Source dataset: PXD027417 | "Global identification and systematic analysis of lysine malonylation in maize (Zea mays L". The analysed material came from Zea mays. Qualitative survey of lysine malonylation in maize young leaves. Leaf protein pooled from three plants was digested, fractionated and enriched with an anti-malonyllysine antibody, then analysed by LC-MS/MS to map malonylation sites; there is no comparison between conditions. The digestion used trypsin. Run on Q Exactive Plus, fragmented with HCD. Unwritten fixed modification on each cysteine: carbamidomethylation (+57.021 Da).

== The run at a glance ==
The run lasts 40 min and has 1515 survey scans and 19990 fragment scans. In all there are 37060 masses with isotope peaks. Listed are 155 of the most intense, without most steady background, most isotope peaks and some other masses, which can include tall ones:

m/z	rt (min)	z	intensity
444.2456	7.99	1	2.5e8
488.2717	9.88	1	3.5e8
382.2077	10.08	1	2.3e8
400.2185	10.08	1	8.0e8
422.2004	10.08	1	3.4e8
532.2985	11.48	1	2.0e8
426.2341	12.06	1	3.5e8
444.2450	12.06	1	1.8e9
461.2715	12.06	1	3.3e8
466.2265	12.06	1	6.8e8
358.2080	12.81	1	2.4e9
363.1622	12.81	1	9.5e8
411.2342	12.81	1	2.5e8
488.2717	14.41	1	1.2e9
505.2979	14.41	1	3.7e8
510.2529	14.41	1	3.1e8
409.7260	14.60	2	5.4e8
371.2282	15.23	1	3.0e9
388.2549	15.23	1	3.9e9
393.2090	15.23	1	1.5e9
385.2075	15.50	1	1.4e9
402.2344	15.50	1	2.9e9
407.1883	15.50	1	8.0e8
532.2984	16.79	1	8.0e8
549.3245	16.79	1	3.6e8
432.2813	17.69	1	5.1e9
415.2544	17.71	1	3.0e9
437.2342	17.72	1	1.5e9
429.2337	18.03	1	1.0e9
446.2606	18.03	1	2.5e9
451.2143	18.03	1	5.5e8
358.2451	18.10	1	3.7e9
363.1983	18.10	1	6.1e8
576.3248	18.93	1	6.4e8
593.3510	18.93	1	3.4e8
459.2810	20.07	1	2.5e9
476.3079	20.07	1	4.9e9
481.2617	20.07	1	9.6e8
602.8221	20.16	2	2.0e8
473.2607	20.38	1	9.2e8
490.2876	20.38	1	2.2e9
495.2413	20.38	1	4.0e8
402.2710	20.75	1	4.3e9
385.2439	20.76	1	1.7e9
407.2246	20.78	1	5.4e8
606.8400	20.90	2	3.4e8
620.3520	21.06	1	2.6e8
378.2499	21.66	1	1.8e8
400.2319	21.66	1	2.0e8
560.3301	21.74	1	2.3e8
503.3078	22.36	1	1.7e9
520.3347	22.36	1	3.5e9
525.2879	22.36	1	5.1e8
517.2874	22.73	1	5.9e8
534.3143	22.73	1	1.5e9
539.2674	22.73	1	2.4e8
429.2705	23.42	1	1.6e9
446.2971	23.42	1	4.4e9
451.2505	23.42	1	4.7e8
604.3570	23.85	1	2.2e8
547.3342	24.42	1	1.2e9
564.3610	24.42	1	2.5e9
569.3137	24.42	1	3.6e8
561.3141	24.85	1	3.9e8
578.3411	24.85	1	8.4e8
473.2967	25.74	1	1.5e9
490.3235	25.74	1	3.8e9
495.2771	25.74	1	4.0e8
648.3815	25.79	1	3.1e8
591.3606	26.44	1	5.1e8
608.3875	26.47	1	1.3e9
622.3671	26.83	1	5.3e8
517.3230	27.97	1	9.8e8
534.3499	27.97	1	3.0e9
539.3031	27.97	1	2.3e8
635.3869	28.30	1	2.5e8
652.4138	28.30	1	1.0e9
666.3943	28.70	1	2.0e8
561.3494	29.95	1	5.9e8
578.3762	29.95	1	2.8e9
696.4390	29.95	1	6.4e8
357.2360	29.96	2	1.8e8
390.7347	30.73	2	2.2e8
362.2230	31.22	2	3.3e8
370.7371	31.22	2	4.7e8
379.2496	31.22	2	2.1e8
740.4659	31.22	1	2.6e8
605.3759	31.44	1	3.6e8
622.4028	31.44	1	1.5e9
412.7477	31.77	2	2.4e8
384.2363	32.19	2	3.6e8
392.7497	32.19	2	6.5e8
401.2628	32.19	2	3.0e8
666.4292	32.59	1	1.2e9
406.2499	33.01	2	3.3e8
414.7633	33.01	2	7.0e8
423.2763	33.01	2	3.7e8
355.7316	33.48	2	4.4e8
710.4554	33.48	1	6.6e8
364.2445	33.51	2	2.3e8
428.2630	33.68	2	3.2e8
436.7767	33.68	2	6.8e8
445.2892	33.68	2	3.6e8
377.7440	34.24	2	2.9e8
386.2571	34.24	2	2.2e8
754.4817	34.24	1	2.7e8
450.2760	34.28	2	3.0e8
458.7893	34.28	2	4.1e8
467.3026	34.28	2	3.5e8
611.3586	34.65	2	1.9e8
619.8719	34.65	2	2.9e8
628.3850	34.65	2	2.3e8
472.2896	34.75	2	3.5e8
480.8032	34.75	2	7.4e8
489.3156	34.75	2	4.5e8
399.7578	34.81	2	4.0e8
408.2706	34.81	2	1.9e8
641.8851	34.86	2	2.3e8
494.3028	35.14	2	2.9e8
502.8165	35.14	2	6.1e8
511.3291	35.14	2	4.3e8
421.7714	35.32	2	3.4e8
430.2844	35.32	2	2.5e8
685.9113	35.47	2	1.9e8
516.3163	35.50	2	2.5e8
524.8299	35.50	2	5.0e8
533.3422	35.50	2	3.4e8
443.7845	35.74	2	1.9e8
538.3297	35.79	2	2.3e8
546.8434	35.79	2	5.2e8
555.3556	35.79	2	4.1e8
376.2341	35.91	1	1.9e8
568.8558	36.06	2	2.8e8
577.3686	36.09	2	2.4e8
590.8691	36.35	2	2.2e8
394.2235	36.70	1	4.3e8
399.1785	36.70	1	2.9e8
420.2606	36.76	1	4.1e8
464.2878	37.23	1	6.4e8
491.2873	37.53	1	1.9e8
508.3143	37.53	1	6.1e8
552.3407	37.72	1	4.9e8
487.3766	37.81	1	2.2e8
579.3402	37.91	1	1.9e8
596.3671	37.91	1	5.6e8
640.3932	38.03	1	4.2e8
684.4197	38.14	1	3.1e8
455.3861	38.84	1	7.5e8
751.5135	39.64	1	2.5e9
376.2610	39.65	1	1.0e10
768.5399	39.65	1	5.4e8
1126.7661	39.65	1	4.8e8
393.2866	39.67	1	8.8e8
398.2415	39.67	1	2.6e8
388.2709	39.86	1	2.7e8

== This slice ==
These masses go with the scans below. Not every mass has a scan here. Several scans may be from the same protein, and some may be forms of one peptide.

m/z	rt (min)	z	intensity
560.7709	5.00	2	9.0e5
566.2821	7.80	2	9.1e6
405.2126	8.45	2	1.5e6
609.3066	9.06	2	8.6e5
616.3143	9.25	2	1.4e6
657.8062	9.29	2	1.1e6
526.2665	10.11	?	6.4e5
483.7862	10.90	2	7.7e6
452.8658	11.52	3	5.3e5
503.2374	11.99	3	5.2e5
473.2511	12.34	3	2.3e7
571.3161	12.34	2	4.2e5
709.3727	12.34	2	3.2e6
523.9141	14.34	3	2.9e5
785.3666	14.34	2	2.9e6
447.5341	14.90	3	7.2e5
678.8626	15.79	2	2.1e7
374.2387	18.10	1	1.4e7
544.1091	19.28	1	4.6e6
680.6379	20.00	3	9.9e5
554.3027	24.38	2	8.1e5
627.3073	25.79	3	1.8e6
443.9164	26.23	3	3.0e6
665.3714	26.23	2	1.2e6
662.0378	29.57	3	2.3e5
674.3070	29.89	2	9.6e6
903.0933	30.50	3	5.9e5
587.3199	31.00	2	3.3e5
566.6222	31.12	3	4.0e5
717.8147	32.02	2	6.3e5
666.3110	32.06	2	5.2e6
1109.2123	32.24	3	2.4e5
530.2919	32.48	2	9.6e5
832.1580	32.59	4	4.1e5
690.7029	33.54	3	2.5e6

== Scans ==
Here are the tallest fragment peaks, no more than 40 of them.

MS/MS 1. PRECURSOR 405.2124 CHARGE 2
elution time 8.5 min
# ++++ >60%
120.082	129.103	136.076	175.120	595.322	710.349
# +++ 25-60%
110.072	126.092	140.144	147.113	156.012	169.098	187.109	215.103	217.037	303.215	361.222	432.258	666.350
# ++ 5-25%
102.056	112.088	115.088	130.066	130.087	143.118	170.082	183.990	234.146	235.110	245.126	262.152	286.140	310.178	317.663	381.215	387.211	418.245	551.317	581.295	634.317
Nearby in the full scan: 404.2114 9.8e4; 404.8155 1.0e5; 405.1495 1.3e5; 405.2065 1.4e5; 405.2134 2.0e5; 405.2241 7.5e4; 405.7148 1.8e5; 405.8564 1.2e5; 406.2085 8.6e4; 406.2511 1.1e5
Top hit: VDYAVSR
Reliability: 99%
Protein: a variant or close relative of Ferredoxin--NADP reductase, chloroplastic (B6T9S5)
Fragment ions: imm R-NH3 (112.088), imm Y (136.076), y1 (175.120), a2 (187.109), b2 (215.103), y2-NH3 (245.126), y2 (262.152), y3 (361.222), y4 (432.258), y5 (595.322), y6 (710.349)

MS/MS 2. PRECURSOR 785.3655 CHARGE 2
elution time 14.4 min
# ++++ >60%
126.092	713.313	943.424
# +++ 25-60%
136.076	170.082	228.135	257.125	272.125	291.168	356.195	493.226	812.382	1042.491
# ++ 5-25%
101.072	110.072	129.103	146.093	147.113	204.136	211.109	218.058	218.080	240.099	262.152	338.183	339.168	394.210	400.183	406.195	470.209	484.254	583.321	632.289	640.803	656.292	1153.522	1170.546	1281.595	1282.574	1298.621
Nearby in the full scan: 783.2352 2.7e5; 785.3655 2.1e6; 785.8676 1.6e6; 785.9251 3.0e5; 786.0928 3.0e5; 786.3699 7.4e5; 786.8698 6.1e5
Top hit: GK[Malonyl]QQVMVGYSDSGK
Reliability: 99%
Protein: Phosphoenolpyruvate carboxylase 1 (PEP1, P04711)
Fragment ions: imm Q (101.072), y1-H2O (129.103), imm Y (136.076), y1 (147.113), y2 (204.136), internal-QV (228.135), internal-QQ (257.125), b2 (272.125), y3 (291.168), internal-QQV (356.195), b3 (400.183), y4 (406.195), y5 (493.226), y12-H2O++ (640.803), y6 (656.292), y7 (713.313), y8 (812.382), y9 (943.424), y10 (1042.491), y11-NH3 (1153.522), y11 (1170.546), y12-NH3 (1281.595), y12 (1298.621)

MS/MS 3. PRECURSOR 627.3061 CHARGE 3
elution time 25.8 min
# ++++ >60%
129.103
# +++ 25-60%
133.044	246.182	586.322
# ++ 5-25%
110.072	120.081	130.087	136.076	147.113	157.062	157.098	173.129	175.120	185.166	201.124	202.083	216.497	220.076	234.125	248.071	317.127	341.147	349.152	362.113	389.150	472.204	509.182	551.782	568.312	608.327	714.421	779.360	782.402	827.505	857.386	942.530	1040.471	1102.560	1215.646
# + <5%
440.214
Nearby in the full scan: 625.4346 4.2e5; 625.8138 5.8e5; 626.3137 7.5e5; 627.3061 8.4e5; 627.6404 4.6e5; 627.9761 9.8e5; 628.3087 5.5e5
Top hit: GVCSNFLCDLKPGADVK
Reliability: 99%
Protein: Ferredoxin--NADP reductase, chloroplastic (B6T9S5)
Fragment ions: imm F (120.081), a2 (129.103), y1-NH3 (130.087), imm C(cam) (133.044), y1 (147.113), b2 (157.098), internal-SN (202.083), internal-CS-CO (220.076), y2 (246.182), internal-CS (248.071), b3 (317.127), internal-PGAD (341.147), internal-SNF (349.152), internal-CSN (362.113), internal-LCD (389.150), internal-PGADV (440.214), internal-CSNF (509.182), y10++ (551.782), y6-H2O (568.312), y6 (586.322), y11++ (608.327), y7 (714.421), y14++ (782.402), y8 (827.505), y9 (942.530), y10 (1102.560), y11 (1215.646)

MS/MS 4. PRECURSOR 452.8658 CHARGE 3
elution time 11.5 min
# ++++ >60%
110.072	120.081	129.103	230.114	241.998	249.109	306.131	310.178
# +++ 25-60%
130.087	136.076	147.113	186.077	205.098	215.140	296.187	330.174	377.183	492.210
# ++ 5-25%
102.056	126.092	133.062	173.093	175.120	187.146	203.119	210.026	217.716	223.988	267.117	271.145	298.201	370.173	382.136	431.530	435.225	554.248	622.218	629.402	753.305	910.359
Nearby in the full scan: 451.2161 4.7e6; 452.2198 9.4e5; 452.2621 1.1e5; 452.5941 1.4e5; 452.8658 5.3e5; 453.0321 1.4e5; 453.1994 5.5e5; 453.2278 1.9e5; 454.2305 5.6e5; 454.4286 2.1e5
Top hit: M[Oxidation]FLEEHEDYK
Reliability: 90%
Protein: Ferredoxin--NADP reductase, chloroplastic (B6T9S5)
Fragment ions: imm E (102.056), imm H (110.072), imm F (120.081), y1-H2O (129.103), y1-NH3 (130.087), imm Y (136.076), y1 (147.113), a2 (267.117), y2 (310.178), internal-HED (382.136), p-CH4SO+++ (431.530), y4 (554.248)

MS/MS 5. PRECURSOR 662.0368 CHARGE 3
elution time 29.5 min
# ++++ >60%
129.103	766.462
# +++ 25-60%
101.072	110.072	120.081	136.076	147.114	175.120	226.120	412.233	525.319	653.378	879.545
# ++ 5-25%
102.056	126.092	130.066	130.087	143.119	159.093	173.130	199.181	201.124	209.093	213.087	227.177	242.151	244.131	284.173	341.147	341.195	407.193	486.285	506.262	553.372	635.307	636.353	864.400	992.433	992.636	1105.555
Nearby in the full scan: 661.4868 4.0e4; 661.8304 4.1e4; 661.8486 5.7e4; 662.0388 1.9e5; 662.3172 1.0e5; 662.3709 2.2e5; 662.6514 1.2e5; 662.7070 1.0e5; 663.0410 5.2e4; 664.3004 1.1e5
Top hit: DKYVETQQLLLQIAGHK
Reliability: 99%
Protein: Phosphoenolpyruvate carboxylase 1 (PEP1, P04711)
Fragment ions: imm Q (101.072), imm E (102.056), imm H (110.072), y1-H2O (129.103), y1-NH3 (130.087), imm Y (136.076), y1 (147.114), internal-LL-CO (199.181), b2-H2O (226.120), internal-LL (227.177), internal-QL (242.151), b2 (244.131), y2 (284.173), y3 (341.195), b3 (407.193), y4 (412.233), b4 (506.262), y5 (525.319), b5 (635.307), y6-NH3 (636.353), y6 (653.378), y7 (766.462), y8 (879.545), y9 (992.636), b9 (1105.555)

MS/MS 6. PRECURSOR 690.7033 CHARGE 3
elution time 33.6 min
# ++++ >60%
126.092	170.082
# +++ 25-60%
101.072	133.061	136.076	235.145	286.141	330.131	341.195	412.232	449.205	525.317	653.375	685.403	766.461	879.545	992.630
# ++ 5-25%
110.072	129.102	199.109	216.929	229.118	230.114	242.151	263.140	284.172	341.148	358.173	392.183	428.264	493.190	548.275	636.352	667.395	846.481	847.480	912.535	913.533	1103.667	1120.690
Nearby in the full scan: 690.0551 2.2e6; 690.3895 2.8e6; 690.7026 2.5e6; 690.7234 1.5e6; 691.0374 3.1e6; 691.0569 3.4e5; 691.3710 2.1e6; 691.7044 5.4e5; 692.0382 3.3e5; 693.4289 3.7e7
Against scan 5, this peptide measures about 86.00 Da heavier. Recurring here: scan 5's y2, y3, y4, y5, y6, y7, y8 and y9. Moved by the same mass: that scan's b2 to 330.131, b3 to 493.190.
Top hit: DK[Malonyl]YVETQQLLLQIAGHK
Reliability: 99%
Protein: Phosphoenolpyruvate carboxylase 1 (PEP1, P04711)
Fragment ions: imm Q (101.072), imm H (110.072), y1-H2O (129.102), imm Y (136.076), internal-VE (229.118), internal-TQ (230.114), internal-YV-CO (235.145), internal-QL (242.151), internal-YV (263.140), y2 (284.172), b2 (330.131), y3 (341.195), internal-TQQ (358.173), internal-YVE (392.183), y4 (412.232), b3 (493.190), y5 (525.317), y6-NH3 (636.352), y6 (653.375), y7 (766.461), y8 (879.545), y9 (992.630), y10-NH3 (1103.667), y10 (1120.690)

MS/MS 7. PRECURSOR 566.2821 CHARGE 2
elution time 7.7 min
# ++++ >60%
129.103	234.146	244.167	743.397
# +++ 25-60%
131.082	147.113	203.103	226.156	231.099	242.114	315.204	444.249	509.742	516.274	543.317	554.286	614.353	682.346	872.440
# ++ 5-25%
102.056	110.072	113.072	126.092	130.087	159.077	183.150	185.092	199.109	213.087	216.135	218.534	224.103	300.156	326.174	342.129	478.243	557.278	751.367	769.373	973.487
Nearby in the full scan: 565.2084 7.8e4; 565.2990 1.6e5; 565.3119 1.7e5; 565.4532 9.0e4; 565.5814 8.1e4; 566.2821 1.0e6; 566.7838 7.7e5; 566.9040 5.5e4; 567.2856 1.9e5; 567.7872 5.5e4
Top hit: ASTEEAVEAPK
Reliability: 99%
Protein: Photosystem I reaction center subunit II, chloroplastic (psaD_1, A0A8J8Y5S5)
Fragment ions: imm E (102.056), y1-H2O (129.103), y1-NH3 (130.087), a2 (131.082), y1 (147.113), b2 (159.077), internal-TE-CO (203.103), internal-TE-H2O (213.087), y2-H2O (226.156), internal-TE (231.099), b3-H2O (242.114), y2 (244.167), internal-EAV (300.156), y3 (315.204), y4 (444.249), y9-H2O++ (478.243), y5 (543.317), p-H2O++ (557.278), y6 (614.353), y7 (743.397), y8 (872.440), y9 (973.487)

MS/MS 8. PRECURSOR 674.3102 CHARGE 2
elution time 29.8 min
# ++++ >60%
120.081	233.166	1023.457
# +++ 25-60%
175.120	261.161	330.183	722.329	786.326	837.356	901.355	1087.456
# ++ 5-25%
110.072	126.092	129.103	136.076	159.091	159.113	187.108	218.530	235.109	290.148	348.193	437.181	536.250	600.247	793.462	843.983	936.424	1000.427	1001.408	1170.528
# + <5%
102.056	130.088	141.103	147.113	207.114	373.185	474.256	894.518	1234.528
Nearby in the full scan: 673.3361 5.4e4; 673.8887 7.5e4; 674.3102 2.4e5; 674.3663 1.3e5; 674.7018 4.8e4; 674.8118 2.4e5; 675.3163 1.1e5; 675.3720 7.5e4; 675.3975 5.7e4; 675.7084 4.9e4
Top hit: LFSVDWYM[Oxidation]DR
Reliability: 99%
Protein: Phosphoenolpyruvate carboxylase 1 (PEP1, P04711)
Fragment ions: imm F (120.081), imm Y (136.076), imm W (159.091), internal-SV-CO (159.113), y1 (175.120), internal-SV (187.108), internal-FS-CO (207.114), a2 (233.166), internal-FS (235.109), b2 (261.161), y2 (290.148), b3-H2O (330.183), b3 (348.193), y3-CH4SO (373.185), y3 (437.181), y4-CH4SO (536.250), y4 (600.247), y5-CH4SO (722.329), y5 (786.326), y6-CH4SO (837.356), y6 (901.355), y7-CH4SO (936.424), y7 (1000.427), y8-CH4SO (1023.457), y8 (1087.456), y9-CH4SO (1170.528), y9 (1234.528)

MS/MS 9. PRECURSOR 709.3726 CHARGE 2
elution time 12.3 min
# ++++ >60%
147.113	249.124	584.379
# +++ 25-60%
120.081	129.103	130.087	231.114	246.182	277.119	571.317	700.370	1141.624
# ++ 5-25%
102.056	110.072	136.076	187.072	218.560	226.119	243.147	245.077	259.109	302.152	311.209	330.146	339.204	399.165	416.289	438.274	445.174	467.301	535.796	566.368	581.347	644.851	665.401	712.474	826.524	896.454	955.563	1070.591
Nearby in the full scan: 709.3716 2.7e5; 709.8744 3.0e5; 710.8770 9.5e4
Top hit: EFADENKPAGLVK
Reliability: 99%
Protein: Phosphoenolpyruvate carboxylase 1 (PEP1, P04711)
Fragment ions: a1 (102.056), imm F (120.081), y1-H2O (129.103), y1-NH3 (130.087), y1 (147.113), internal-AD (187.072), internal-PAG (226.119), internal-NK (243.147), internal-DE (245.077), y2 (246.182), a2 (249.124), b2-H2O (259.109), b2 (277.119), b3-H2O (330.146), internal-PAGL (339.204), y4 (416.289), internal-PAGLV (438.274), b4-H2O (445.174), y10++ (535.796), y11++ (571.317), y6 (584.379), y12++ (644.851), p-H2O++ (700.370), y7 (712.474), y8 (826.524), y9 (955.563), y10 (1070.591), y11 (1141.624)

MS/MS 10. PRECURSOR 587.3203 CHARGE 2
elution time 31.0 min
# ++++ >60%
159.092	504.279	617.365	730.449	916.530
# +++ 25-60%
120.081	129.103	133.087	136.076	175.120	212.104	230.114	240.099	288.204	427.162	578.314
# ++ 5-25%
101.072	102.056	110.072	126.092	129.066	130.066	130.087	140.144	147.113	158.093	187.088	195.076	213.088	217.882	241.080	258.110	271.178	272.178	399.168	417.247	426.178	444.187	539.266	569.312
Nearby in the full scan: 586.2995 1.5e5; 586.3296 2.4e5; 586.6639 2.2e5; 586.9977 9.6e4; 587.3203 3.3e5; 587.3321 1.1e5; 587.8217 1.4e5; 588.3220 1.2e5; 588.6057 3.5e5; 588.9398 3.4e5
Top hit: QEWLLSELR
Reliability: 99%
Protein: Phosphoenolpyruvate carboxylase 1 (PEP1, P04711)
Fragment ions: a1 (101.072), imm E (102.056), y1-NH3 (158.093), imm W (159.092), y1 (175.120), a2 (230.114), b2-H2O (240.099), b2-NH3 (241.080), b2 (258.110), y2-NH3 (271.178), y2 (288.204), y3 (417.247), b3-H2O (426.178), b3-NH3 (427.162), b3 (444.187), y4 (504.279), b4-H2O (539.266), p-H2O++ (578.314), y5 (617.365), y6 (730.449), y7 (916.530)

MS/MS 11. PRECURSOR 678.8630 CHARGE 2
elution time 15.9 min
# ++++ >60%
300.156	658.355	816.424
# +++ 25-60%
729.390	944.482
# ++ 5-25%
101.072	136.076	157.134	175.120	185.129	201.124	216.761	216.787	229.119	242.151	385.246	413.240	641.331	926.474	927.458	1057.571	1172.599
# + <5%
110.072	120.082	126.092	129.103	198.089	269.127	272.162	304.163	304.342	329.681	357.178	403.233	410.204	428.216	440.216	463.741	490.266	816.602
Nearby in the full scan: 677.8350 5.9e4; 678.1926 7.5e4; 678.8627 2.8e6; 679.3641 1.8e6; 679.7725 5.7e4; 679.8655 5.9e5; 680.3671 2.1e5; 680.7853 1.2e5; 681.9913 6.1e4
Top hit: LADLQSAPASVER
Reliability: 99%
Protein: Phosphoenolpyruvate carboxylase 1 (PEP1, P04711)
Fragment ions: imm Q (101.072), a2 (157.134), y1 (175.120), b2 (185.129), internal-DL-CO (201.124), internal-DL (229.119), internal-LQ (242.151), a3 (272.162), b3 (300.156), y2 (304.163), y6++ (329.681), internal-DLQ (357.178), a4 (385.246), y3 (403.233), b4 (413.240), internal-ADLQ (428.216), y9-H2O++ (463.741), y4 (490.266), y6-NH3 (641.331), y6 (658.355), y7 (729.390), y8 (816.424), y9-H2O (926.474), y9-NH3 (927.458), y9 (944.482), y10 (1057.571), y11 (1172.599)

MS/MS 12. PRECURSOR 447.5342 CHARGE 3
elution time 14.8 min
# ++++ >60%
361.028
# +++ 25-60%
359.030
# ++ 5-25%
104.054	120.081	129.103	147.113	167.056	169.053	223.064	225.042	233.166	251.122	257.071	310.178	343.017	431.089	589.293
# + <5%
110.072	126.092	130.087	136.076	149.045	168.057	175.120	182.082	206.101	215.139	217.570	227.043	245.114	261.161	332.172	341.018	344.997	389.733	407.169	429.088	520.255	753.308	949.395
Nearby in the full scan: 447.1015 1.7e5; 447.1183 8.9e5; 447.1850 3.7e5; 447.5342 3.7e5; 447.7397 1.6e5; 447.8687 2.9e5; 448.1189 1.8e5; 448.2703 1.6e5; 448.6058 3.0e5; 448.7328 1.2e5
Top hit: MFLEEHEDYK
Reliability: 90%
Protein: Ferredoxin--NADP reductase, chloroplastic (B6T9S5)
Fragment ions: imm M (104.054), imm H (110.072), imm F (120.081), y1-H2O (129.103), y1-NH3 (130.087), imm Y (136.076), y1 (147.113), a2 (251.122), y2 (310.178), y7 (949.395)

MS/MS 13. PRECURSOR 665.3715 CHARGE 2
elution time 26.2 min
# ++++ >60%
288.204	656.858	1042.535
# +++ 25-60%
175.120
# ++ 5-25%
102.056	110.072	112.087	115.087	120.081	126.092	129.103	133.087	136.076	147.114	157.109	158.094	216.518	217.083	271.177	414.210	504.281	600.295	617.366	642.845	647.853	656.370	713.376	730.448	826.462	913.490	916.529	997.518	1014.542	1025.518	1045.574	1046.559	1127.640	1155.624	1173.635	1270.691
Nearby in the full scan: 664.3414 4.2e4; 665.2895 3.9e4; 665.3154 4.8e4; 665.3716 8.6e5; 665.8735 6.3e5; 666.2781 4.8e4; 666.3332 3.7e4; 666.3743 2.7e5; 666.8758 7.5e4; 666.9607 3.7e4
Relative to scan 10, this peptide measures about 156.10 Da heavier. Shared peaks include that scan's y1, y2, y4, y5, y6 and y7. Moved by the same mass: that scan's b2 to 414.210 (b3 here), b3 to 600.295 (b4 here).
Top hit: RQEWLLSELR
Reliability: 99%
Protein: Phosphoenolpyruvate carboxylase 1 (PEP1, P04711)
Fragment ions: imm E (102.056), imm R-NH3 (112.087), y1-H2O (157.109), y1-NH3 (158.094), y1 (175.120), internal-SE (217.083), y2-NH3 (271.177), y2 (288.204), b3 (414.210), y4 (504.281), b4 (600.295), y5 (617.366), p-H2O++ (656.370), p-NH3++ (656.858), b5 (713.376), y6 (730.448), b6 (826.462), b7 (913.490), y7 (916.529), a8 (1014.542), b8-NH3 (1025.518), b8 (1042.535), y8 (1045.574), a9 (1127.640), b9 (1155.624), y9 (1173.635)

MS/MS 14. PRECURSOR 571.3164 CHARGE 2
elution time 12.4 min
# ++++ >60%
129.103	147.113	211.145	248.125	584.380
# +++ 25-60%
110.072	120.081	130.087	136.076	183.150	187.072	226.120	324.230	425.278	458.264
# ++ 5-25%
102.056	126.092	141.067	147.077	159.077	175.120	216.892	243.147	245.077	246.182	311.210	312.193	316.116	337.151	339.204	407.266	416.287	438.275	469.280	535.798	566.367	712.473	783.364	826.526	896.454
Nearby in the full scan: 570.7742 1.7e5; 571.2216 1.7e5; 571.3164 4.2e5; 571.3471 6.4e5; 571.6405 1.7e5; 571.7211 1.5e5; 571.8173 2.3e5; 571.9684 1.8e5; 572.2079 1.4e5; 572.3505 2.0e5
Compared with scan 9, this peptide measures about 276.11 Da lighter. The two peak together, so the shorter may have broken off the longer in the ion source. Recurring here: scan 9's y1, y2, y4, y6, y7 and y10++.
Top hit: ADENKPAGLVK
Reliability: 99%
Protein: Phosphoenolpyruvate carboxylase 1 (PEP1, P04711)
Fragment ions: imm E (102.056), y1-H2O (129.103), y1-NH3 (130.087), y1 (147.113), a2 (159.077), b2 (187.072), internal-PAG (226.120), y2 (246.182), b3 (316.116), internal-PAGL (339.204), y4 (416.287), internal-PAGLV (438.275), y9-H2O++ (469.280), y10++ (535.798), y6 (584.380), y7 (712.473), b8 (783.364), b9 (896.454)

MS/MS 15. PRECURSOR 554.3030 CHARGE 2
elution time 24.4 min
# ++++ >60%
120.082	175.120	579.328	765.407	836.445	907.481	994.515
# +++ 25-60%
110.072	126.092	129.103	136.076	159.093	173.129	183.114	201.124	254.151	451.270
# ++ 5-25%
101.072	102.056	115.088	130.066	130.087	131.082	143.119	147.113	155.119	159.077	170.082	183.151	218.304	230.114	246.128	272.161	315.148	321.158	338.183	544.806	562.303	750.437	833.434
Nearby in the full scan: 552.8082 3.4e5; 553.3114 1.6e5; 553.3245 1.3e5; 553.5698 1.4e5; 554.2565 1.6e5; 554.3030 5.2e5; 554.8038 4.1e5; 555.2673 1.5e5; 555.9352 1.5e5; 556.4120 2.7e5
Top hit: LSAAWQLYR
Reliability: 99%
Protein: Phosphoenolpyruvate carboxylase 1 (PEP1, P04711)
Fragment ions: imm Q (101.072), internal-SA-CO (131.082), imm Y (136.076), internal-SA (159.077), imm W (159.093), a2 (173.129), y1 (175.120), b2-H2O (183.114), b2 (201.124), internal-SAA (230.114), b3-H2O (254.151), b3 (272.161), internal-WQ (315.148), y2-NH3 (321.158), y2 (338.183), y3 (451.270), y4-NH3 (562.303), y4 (579.328), y5 (765.407), y6 (836.445), y7 (907.481), y8 (994.515)

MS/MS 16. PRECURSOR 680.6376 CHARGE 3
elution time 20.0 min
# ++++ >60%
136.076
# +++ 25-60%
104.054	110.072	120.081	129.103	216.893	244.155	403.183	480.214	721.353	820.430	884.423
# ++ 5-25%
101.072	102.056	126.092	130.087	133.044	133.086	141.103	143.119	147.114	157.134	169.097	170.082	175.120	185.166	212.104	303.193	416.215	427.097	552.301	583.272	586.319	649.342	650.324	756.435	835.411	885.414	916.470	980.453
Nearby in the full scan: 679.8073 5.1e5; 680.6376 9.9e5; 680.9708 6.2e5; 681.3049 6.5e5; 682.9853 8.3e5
Top hit: KDNTYVYMCGLK[Malonyl]GM[Oxidation]EK picked at isotope +1
Reliability: 40%
Alternatives: something else (prob. 60%)
Protein: Ferredoxin--NADP reductase, chloroplastic (B6T9S5), if the peptide is right
Fragment ions: imm E (102.056), imm M (104.054), y1-H2O (129.103), y1-NH3 (130.087), imm C(cam) (133.044), imm Y (136.076), y1 (147.114), y3++ (212.104), y4-CH4SO (416.215), y4 (480.214), b6 (721.353), b7 (884.423), b7 iso1 (885.414)

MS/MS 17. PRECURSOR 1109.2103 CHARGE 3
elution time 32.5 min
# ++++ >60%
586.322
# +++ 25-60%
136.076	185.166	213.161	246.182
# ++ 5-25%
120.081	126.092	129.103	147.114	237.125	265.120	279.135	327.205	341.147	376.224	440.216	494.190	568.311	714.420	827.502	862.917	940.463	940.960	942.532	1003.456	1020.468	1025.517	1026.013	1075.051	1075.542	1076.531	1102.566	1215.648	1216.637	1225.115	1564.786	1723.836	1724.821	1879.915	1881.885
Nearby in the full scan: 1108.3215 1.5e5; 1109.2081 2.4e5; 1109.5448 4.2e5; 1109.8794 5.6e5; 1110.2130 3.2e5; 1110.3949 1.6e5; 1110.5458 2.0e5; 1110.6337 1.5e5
Compared with scan 3, this peptide measures about 1445.71 Da heavier. Shared peaks include scan 3's y1, y2, y6, y7, y8, y9, y10 and y11.
Top hit: LVYTNDQGEIVK[Malonyl]GVCSNFLCDLKPGADVK
Reliability: 90%
Protein: Ferredoxin--NADP reductase, chloroplastic (B6T9S5)
Fragment ions: imm F (120.081), y1-H2O (129.103), imm Y (136.076), y1 (147.114), a2 (185.166), b2 (213.161), internal-YT-CO (237.125), y2 (246.182), internal-YT (265.120), internal-PGAD (341.147), b3 (376.224), internal-PGADV (440.216), internal-YTND (494.190), y6-H2O (568.311), y6 (586.322), y7 (714.420), y8 (827.502), y17++ (940.463), y17++ iso1 (940.960), y9 (942.532), b9 (1020.468), y10 (1102.566), y11 (1215.648), y11 iso1 (1216.637), y15 (1723.836), y15 iso1 (1724.821), y17 (1879.915)

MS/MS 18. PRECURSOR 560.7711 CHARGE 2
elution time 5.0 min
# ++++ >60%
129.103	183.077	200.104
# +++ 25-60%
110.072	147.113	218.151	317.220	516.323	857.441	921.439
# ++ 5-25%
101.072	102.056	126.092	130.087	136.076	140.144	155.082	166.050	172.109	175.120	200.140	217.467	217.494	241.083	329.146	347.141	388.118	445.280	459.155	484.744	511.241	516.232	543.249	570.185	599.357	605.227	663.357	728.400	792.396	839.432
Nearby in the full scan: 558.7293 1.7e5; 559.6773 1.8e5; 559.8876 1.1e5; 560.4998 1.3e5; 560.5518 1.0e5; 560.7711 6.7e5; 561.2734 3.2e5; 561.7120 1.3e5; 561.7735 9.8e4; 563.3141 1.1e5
Top hit: AQEEM[Oxidation]AQVAK
Reliability: 99%
Protein: Phosphoenolpyruvate carboxylase 1 (PEP1, P04711)
Fragment ions: imm Q (101.072), imm E (102.056), y1-H2O (129.103), y1-NH3 (130.087), y1 (147.113), a2 (172.109), b2-NH3 (183.077), b2 (200.104), y2-H2O (200.140), y2 (218.151), y3 (317.220), b3 (329.146), internal-M[Oxidation]AQ (347.141), y4 (445.280), y6-CH4SO (599.357), b5 (605.227), y6 (663.357), y7-CH4SO (728.400), y7 (792.396), y8-CH4SO (857.441), y8 (921.439)

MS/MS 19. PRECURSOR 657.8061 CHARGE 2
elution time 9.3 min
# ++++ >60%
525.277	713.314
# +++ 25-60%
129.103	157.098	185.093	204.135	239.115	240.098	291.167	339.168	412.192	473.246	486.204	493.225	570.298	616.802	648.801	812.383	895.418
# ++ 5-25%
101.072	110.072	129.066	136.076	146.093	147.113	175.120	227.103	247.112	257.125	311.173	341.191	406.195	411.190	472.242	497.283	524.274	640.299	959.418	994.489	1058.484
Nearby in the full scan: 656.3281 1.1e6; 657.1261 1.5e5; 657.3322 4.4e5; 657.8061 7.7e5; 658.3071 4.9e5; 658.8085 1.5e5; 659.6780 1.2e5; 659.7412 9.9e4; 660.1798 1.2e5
Relative to scan 2, the neutral mass is about 255.12 Da lighter. Shared peaks include scan 2's y1, y2, y3, y4, y5, y7 and y8.
Top hit: QQVM[Oxidation]VGYSDSGK
Reliability: 99%
Protein: Phosphoenolpyruvate carboxylase 1 (PEP1, P04711)
Fragment ions: a1 (101.072), y1-H2O (129.103), imm Y (136.076), y1 (147.113), internal-VG (157.098), y2 (204.135), b2-H2O (239.115), b2-NH3 (240.098), internal-VM[Oxidation] (247.112), b2 (257.125), y3 (291.167), b3-NH3 (339.168), y4 (406.195), b4-NH3 (486.204), y5 (493.225), p-H2O++ (648.801), y7 (713.314), y8 (812.383), y9-CH4SO (895.418), y9 (959.418), y10-CH4SO (994.489), y10 (1058.484)

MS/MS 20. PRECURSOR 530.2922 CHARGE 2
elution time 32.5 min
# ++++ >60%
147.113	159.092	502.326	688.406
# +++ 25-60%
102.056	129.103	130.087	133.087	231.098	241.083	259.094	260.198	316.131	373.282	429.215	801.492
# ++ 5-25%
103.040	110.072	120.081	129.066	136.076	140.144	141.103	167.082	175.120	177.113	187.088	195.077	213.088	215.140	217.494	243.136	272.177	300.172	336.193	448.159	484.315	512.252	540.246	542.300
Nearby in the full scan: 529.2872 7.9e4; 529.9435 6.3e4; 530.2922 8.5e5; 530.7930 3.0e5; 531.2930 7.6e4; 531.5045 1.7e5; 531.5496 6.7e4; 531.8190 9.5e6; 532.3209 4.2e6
Top hit: EELWELLK
Reliability: 99%
Protein: Ferredoxin--NADP reductase, chloroplastic (B6T9S5)
Fragment ions: a1 (102.056), y1-H2O (129.103), y1-NH3 (130.087), y1 (147.113), imm W (159.092), internal-EL-CO (215.140), a2 (231.098), b2-H2O (241.083), internal-EL (243.136), b2 (259.094), y2 (260.198), internal-LW-CO (272.177), internal-LW (300.172), internal-WE (316.131), y5-NH3++ (336.193), y3 (373.282), internal-ELW (429.215), y4-H2O (484.315), y4 (502.326), b4-H2O (540.246), internal-LWEL (542.300), y5 (688.406), y6 (801.492)

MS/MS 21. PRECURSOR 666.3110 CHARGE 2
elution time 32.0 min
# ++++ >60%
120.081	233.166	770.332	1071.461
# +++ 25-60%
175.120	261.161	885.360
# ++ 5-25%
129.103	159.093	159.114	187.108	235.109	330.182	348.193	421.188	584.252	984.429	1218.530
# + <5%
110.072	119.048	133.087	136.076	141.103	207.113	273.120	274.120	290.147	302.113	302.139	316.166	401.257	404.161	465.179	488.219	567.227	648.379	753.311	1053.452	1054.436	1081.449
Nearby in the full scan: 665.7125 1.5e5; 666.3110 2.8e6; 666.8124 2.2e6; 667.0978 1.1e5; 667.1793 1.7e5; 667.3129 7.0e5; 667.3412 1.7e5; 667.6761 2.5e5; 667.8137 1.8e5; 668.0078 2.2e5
Relative to scan 8, the neutral mass is about 16.00 Da lighter. Recurring here: scan 8's b2, b3, y1 and y2. Shifted by that mass: scan 8's y3 to 421.188, y4 to 584.252, y5 to 770.332, y6 to 885.360, y7 to 984.429.
Top hit: LFSVDWYMDR
Reliability: 99%
Protein: Phosphoenolpyruvate carboxylase 1 (PEP1, P04711)
Fragment ions: imm F (120.081), imm Y (136.076), imm W (159.093), internal-SV-CO (159.114), y1 (175.120), internal-SV (187.108), internal-FS-CO (207.113), a2 (233.166), internal-FS (235.109), b2 (261.161), y2-NH3 (273.120), internal-DW-CO (274.120), y2 (290.147), internal-DW (302.113), internal-SVD (302.139), b3-H2O (330.182), b3 (348.193), y3-NH3 (404.161), y3 (421.188), internal-DWY (465.179), internal-SVDW (488.219), y4-NH3 (567.227), y4 (584.252), y5-NH3 (753.311), y5 (770.332), y6 (885.360), y7 (984.429), y8-H2O (1053.452), y8-NH3 (1054.436), y8 (1071.461), y9 (1218.530)

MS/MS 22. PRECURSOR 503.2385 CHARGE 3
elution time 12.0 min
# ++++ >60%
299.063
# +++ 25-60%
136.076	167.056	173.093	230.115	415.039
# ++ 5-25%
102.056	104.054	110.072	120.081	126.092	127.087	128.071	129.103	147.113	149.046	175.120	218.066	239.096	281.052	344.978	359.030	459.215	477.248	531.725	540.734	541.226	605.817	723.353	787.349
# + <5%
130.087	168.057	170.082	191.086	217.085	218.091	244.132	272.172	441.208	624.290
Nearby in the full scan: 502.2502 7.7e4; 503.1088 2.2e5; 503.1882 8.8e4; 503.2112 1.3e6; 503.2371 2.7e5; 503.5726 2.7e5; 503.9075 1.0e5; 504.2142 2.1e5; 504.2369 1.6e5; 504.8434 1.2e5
Top hit: KDNTYVYM[Oxidation]CGLK
Reliability: 99%
Protein: Ferredoxin--NADP reductase, chloroplastic (B6T9S5)
Fragment ions: imm M (104.054), y1-H2O (129.103), y1-NH3 (130.087), imm Y (136.076), y1 (147.113), b4++ (230.115), b2 (244.132), b4-H2O (441.208), b4 (459.215), y4 (477.248), y5 (624.290), y6-CH4SO (723.353), y6 (787.349)

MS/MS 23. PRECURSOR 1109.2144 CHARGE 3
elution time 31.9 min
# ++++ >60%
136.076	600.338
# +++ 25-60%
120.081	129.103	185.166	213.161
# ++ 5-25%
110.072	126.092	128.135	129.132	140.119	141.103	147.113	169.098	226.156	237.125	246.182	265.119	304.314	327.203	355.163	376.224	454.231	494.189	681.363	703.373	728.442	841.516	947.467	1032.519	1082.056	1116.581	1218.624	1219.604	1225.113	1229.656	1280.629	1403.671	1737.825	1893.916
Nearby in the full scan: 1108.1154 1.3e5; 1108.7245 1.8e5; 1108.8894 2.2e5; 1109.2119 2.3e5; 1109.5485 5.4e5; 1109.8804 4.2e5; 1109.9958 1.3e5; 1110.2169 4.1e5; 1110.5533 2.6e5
Top hit: LVYTNDQGEVVK[Malonyl]GVCSNFLCDLKPGAEVK
Reliability: 90%
Protein: a variant or close relative of Ferredoxin--NADP reductase, chloroplastic (B6T9S5)
Fragment ions: imm F (120.081), y1-H2O (129.103), imm Y (136.076), y1 (147.113), a2 (185.166), b2 (213.161), internal-KP (226.156), internal-YT-CO (237.125), y2 (246.182), internal-YT (265.119), internal-PGAE (355.163), b3 (376.224), internal-PGAEV (454.231), internal-YTND (494.189), y6 (600.338), y8 (841.516), y17++ (947.467), y10 (1116.581), y11 (1229.656), b24-NH3++ (1403.671), y15 (1737.825), y17 (1893.916)

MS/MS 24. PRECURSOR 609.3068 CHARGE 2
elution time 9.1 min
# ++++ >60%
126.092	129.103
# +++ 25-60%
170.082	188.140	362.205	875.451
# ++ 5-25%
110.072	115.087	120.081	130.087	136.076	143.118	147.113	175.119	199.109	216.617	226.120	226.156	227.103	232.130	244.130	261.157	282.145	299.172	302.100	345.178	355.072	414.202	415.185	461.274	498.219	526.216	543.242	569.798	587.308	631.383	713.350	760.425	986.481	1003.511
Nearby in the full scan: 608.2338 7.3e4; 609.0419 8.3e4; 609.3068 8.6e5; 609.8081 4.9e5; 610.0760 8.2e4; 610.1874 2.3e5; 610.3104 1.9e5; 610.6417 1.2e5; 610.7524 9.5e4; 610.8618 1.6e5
Top hit: K[Malonyl]QDEGLVTNK
Reliability: 99%
Protein: Ferredoxin--NADP reductase, chloroplastic (B6T9S5)
Fragment ions: y1-H2O (129.103), y1-NH3 (130.087), y1 (147.113), y2-NH3 (244.130), y2 (261.157), internal-DEG (302.100), y3-NH3 (345.178), y3 (362.205), internal-DEGL (415.185), y4 (461.274), y6 (631.383), y7 (760.425), y8 (875.451), y9-NH3 (986.481), y9 (1003.511)

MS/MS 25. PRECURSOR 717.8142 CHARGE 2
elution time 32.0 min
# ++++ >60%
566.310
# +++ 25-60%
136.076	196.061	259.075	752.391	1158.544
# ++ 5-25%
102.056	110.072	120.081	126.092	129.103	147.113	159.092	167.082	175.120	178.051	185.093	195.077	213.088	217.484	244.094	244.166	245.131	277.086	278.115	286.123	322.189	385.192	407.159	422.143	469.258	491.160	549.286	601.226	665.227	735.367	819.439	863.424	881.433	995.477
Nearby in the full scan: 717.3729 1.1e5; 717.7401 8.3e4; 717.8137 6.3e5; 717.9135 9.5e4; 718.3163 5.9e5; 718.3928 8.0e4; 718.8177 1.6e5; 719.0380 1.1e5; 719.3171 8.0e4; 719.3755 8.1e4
Top hit: EM[Oxidation]YNEWPFFR
Reliability: 99%
Protein: Phosphoenolpyruvate carboxylase 1 (PEP1, P04711) (or a close relative)
Fragment ions: a1 (102.056), imm F (120.081), imm Y (136.076), imm W (159.092), y1 (175.120), b2-CH4SO (213.088), internal-NE (244.094), internal-PF (245.131), b2-H2O (259.075), b2 (277.086), internal-YN (278.115), y2 (322.189), internal-YNE (407.159), b3-H2O (422.143), y3 (469.258), y4-NH3 (549.286), y4 (566.310), b5-H2O (665.227), y5-NH3 (735.367), y5 (752.391), y6-H2O (863.424), y6 (881.433), y7 (995.477), y8 (1158.544)

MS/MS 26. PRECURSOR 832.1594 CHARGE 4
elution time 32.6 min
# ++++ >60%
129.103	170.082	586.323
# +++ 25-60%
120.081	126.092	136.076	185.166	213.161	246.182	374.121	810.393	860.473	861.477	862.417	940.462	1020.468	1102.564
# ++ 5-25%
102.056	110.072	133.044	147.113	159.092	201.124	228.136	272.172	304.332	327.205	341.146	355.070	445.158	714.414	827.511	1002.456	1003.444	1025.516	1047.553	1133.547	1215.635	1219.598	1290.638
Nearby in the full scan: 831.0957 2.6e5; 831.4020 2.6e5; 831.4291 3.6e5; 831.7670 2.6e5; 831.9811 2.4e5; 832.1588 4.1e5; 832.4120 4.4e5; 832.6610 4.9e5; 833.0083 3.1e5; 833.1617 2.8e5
Same neutral mass as scan 17, in a different charge state and at about the same time. Shared peaks include scan 17's y1, y2, y6, y7, y8, y10, y11 and y17++.
Top hit: LVYTNDQGEIVK[Malonyl]GVCSNFLCDLKPGADVK
Reliability: 90%
Protein: Ferredoxin--NADP reductase, chloroplastic (B6T9S5)
Fragment ions: imm E (102.056), imm F (120.081), y1-H2O (129.103), imm C(cam) (133.044), imm Y (136.076), y1 (147.113), a2 (185.166), b2 (213.161), y2 (246.182), internal-PGAD (341.146), y6 (586.323), y7 (714.414), y8 (827.511), y15++ (862.417), y17++ (940.462), b9-H2O (1002.456), b9-NH3 (1003.444), b9 (1020.468), y10 (1102.564), b10 (1133.547), y11 (1215.635)

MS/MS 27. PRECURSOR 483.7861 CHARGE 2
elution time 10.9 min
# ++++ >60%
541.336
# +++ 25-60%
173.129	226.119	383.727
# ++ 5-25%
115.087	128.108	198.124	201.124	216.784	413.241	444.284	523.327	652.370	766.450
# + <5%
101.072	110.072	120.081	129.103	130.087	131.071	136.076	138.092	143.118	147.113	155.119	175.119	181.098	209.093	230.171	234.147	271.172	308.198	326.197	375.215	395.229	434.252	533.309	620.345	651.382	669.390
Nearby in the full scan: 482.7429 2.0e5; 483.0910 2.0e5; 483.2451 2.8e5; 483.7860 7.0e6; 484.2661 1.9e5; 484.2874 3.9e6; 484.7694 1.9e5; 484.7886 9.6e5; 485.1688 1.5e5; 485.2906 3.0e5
Top hit: VTPQPPLSK
Reliability: 99%
Protein: Phosphoenolpyruvate carboxylase 1 (PEP1, P04711)
Fragment ions: imm Q (101.072), y1-H2O (129.103), y1-NH3 (130.087), y1 (147.113), a2 (173.129), internal-PQ-CO (198.124), b2 (201.124), internal-PQ (226.119), y2 (234.147), y5++ (271.172), internal-PPL (308.198), y6-H2O++ (326.197), y7-NH3++ (375.215), y7++ (383.727), internal-PPLS (395.229), y8++ (434.252), y4 (444.284), y5-H2O (523.327), internal-PQPPL (533.309), y5 (541.336), b6 (620.345), y6-H2O (651.382), y6-NH3 (652.370), y6 (669.390), y7 (766.450)

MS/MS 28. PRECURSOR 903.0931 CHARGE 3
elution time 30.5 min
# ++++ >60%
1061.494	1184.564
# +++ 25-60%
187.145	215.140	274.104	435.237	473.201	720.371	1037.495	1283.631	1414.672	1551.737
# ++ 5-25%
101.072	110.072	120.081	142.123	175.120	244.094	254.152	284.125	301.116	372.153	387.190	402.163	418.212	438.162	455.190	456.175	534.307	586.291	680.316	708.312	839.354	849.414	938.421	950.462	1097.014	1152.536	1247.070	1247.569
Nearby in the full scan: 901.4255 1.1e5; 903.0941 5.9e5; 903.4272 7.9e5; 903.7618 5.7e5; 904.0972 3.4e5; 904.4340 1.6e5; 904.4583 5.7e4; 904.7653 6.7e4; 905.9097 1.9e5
Top hit: ITGDQAPGETWHMVFSTEGEVPYR
Reliability: 99%
Protein: a variant or close relative of Ferredoxin--NADP reductase, chloroplastic (B6T9S5)
Fragment ions: imm Q (101.072), imm H (110.072), imm F (120.081), y1 (175.120), a2 (187.145), b2 (215.140), internal-DQ (244.094), b3-H2O (254.152), internal-TGD (274.104), internal-PGE (284.125), internal-GDQ (301.116), internal-GDQA (372.153), b4 (387.190), internal-TGDQ (402.163), y3-NH3 (418.212), y3 (435.237), internal-WHM (455.190), y4 (534.307), b6 (586.291), internal-PGETWH (708.312), y6 (720.371), y7 (849.414), y8 (950.462), y9 (1037.495), y18++ (1061.494), y19++ (1097.014), y20-NH3++ (1152.536), y10 (1184.564), y22++ (1247.070), y22++ iso1 (1247.569), y11 (1283.631), y12 (1414.672), y13 (1551.737)

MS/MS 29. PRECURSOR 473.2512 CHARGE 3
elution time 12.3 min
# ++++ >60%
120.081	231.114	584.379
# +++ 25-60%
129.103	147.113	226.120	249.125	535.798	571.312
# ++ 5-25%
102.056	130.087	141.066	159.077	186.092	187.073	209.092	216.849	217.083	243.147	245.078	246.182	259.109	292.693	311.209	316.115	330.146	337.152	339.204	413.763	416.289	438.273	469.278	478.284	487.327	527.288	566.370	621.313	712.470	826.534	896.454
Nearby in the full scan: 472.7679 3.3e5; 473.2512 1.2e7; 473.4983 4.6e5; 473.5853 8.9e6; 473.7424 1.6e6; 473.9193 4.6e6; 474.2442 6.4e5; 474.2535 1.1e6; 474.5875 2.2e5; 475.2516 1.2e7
Same neutral mass as scan 9, in a different charge state and at about the same time. Recurring here: scan 9's y1, y2, y4, y6, y7, y10++ and y11++.
Top hit: EFADENKPAGLVK
Reliability: 99%
Protein: Phosphoenolpyruvate carboxylase 1 (PEP1, P04711)
Fragment ions: a1 (102.056), imm F (120.081), y1-H2O (129.103), y1-NH3 (130.087), y1 (147.113), internal-AD-CO (159.077), internal-AD (187.073), internal-DE-CO (217.083), internal-PAG (226.120), internal-NK (243.147), internal-DE (245.078), y2 (246.182), a2 (249.125), b2-H2O (259.109), y6++ (292.693), internal-ADE (316.115), b3-H2O (330.146), internal-PAGL (339.204), y8++ (413.763), y4 (416.289), internal-PAGLV (438.273), y9-H2O++ (469.278), y9++ (478.284), y5 (487.327), y10-NH3++ (527.288), y10++ (535.798), y11++ (571.312), y6 (584.379), y7 (712.470)

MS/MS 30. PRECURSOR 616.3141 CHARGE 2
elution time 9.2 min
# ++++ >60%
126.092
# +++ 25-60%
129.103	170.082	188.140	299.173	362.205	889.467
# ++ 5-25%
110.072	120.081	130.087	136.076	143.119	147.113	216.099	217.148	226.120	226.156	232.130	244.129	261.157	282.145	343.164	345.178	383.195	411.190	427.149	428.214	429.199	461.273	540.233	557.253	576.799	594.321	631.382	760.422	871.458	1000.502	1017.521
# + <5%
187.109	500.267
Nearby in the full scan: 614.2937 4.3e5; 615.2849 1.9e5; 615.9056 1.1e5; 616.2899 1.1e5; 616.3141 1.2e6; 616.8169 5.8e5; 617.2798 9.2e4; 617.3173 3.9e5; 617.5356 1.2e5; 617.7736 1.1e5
Top hit: K[Malonyl]QEEGLVTNK
Reliability: 99%
Protein: a variant or close relative of Ferredoxin--NADP reductase, chloroplastic (B6T9S5)
Fragment ions: y1-H2O (129.103), y1-NH3 (130.087), y1 (147.113), a1 (187.109), y2-NH3 (244.129), y2 (261.157), b2 (343.164), y3-NH3 (345.178), y3 (362.205), internal-EEGL (429.199), y4 (461.273), y6 (631.382), y7 (760.422), y8-H2O (871.458), y8 (889.467), y9-NH3 (1000.502), y9 (1017.521)

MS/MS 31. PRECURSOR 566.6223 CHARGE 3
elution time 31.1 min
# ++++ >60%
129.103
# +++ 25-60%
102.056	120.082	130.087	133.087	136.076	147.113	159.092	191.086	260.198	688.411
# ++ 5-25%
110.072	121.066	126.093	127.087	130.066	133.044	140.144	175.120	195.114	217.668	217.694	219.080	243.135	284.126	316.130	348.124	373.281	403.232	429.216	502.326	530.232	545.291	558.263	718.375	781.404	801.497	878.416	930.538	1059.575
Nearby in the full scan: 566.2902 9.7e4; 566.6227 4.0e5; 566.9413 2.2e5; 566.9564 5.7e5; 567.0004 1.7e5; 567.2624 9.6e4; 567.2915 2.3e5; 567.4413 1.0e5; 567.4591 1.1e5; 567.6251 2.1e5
Relative to scan 20, the neutral mass is about 638.28 Da heavier. The peaks in common include that scan's y1, y2, y3, y4, y5 and y6.
Top hit: M[Oxidation]AEYKEELWELLK
Reliability: 99%
Protein: a variant or close relative of Ferredoxin--NADP reductase, chloroplastic (B6T9S5)
Fragment ions: imm E (102.056), y1-H2O (129.103), y1-NH3 (130.087), imm Y (136.076), y1 (147.113), imm W (159.092), a2 (191.086), b2 (219.080), internal-EL (243.135), y2 (260.198), b3-CH4SO (284.126), internal-WE (316.130), b3 (348.124), y3 (373.281), internal-ELW (429.216), y4 (502.326), p-CH4SO+++ (545.291), internal-EELW (558.263), y5 (688.411), y6 (801.497), y7 (930.538), y8 (1059.575)

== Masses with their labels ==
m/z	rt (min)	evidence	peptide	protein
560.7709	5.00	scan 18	AQEEM[Oxidation]AQVAK	PEP1
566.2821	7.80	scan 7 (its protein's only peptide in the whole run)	ASTEEAVEAPK	Photosystem I reaction center subunit II, chloroplastic (A0A8J8Y5S5) (rests on one peptide)
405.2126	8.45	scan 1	VDYAVSR	a variant or close relative of Ferredoxin--NADP reductase, chloroplastic (B6T9S5)
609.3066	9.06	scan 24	K[Malonyl]QDEGLVTNK	Ferredoxin--NADP reductase, chloroplastic (B6T9S5)
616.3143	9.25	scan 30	K[Malonyl]QEEGLVTNK	a variant or close relative of Ferredoxin--NADP reductase, chloroplastic (B6T9S5)
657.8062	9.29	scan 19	QQVM[Oxidation]VGYSDSGK	PEP1
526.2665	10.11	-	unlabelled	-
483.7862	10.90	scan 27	VTPQPPLSK	PEP1
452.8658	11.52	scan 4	M[Oxidation]FLEEHEDYK	Ferredoxin--NADP reductase, chloroplastic (B6T9S5)
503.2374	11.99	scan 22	KDNTYVYM[Oxidation]CGLK	Ferredoxin--NADP reductase, chloroplastic (B6T9S5)
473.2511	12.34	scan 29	EFADENKPAGLVK	PEP1
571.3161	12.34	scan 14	ADENKPAGLVK	PEP1
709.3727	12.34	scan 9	EFADENKPAGLVK	PEP1
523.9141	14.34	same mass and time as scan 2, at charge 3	GK[Malonyl]QQVMVGYSDSGK	PEP1
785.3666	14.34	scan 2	GK[Malonyl]QQVMVGYSDSGK	PEP1
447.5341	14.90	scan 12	MFLEEHEDYK	Ferredoxin--NADP reductase, chloroplastic (B6T9S5)
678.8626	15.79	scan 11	LADLQSAPASVER	PEP1
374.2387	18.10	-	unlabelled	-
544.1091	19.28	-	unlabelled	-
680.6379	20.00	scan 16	KDNTYVYMCGLK[Malonyl]GM[Oxidation]EK picked at isotope +1 (only a guess)	Ferredoxin--NADP reductase, chloroplastic (B6T9S5), if the peptide is right
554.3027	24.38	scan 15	LSAAWQLYR	PEP1
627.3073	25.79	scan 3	GVCSNFLCDLKPGADVK	Ferredoxin--NADP reductase, chloroplastic (B6T9S5)
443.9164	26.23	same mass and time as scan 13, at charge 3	RQEWLLSELR	PEP1
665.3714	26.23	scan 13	RQEWLLSELR	PEP1
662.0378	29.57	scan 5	DKYVETQQLLLQIAGHK	PEP1
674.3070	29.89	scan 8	LFSVDWYM[Oxidation]DR	PEP1
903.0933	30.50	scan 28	ITGDQAPGETWHMVFSTEGEVPYR	a variant or close relative of Ferredoxin--NADP reductase, chloroplastic (B6T9S5)
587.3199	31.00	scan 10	QEWLLSELR	PEP1
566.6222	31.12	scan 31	M[Oxidation]AEYKEELWELLK	a variant or close relative of Ferredoxin--NADP reductase, chloroplastic (B6T9S5)
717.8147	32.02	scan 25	EM[Oxidation]YNEWPFFR	PEP1 (or a close relative)
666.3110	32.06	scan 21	LFSVDWYMDR	PEP1
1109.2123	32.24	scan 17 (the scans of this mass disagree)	LVYTNDQGEIVK[Malonyl]GVCSNFLCDLKPGADVK	Ferredoxin--NADP reductase, chloroplastic (B6T9S5)
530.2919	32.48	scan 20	EELWELLK	Ferredoxin--NADP reductase, chloroplastic (B6T9S5)
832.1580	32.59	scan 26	LVYTNDQGEIVK[Malonyl]GVCSNFLCDLKPGADVK	Ferredoxin--NADP reductase, chloroplastic (B6T9S5)
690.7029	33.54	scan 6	DK[Malonyl]YVETQQLLLQIAGHK	PEP1

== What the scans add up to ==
- Scans 1, 3, 4, 12, 17, 20, 22, 23, 24, 26, 28, 30 and 31: 11 peptides of Ferredoxin--NADP reductase, chloroplastic (B6T9S5) or of its close relatives. Scan 16 may belong here too.
- Scans 2, 5, 6, 8, 9, 10, 11, 13, 14, 15, 18, 19, 21, 25, 27 and 29: 13 peptides of Phosphoenolpyruvate carboxylase 1 (PEP1, P04711). These scans cover residues 486-495, 568-590, 593-606, 611-629, 814-823, 862-878 and 919-940 of its 970 residues. 1 of the peptides could also come from a close relative.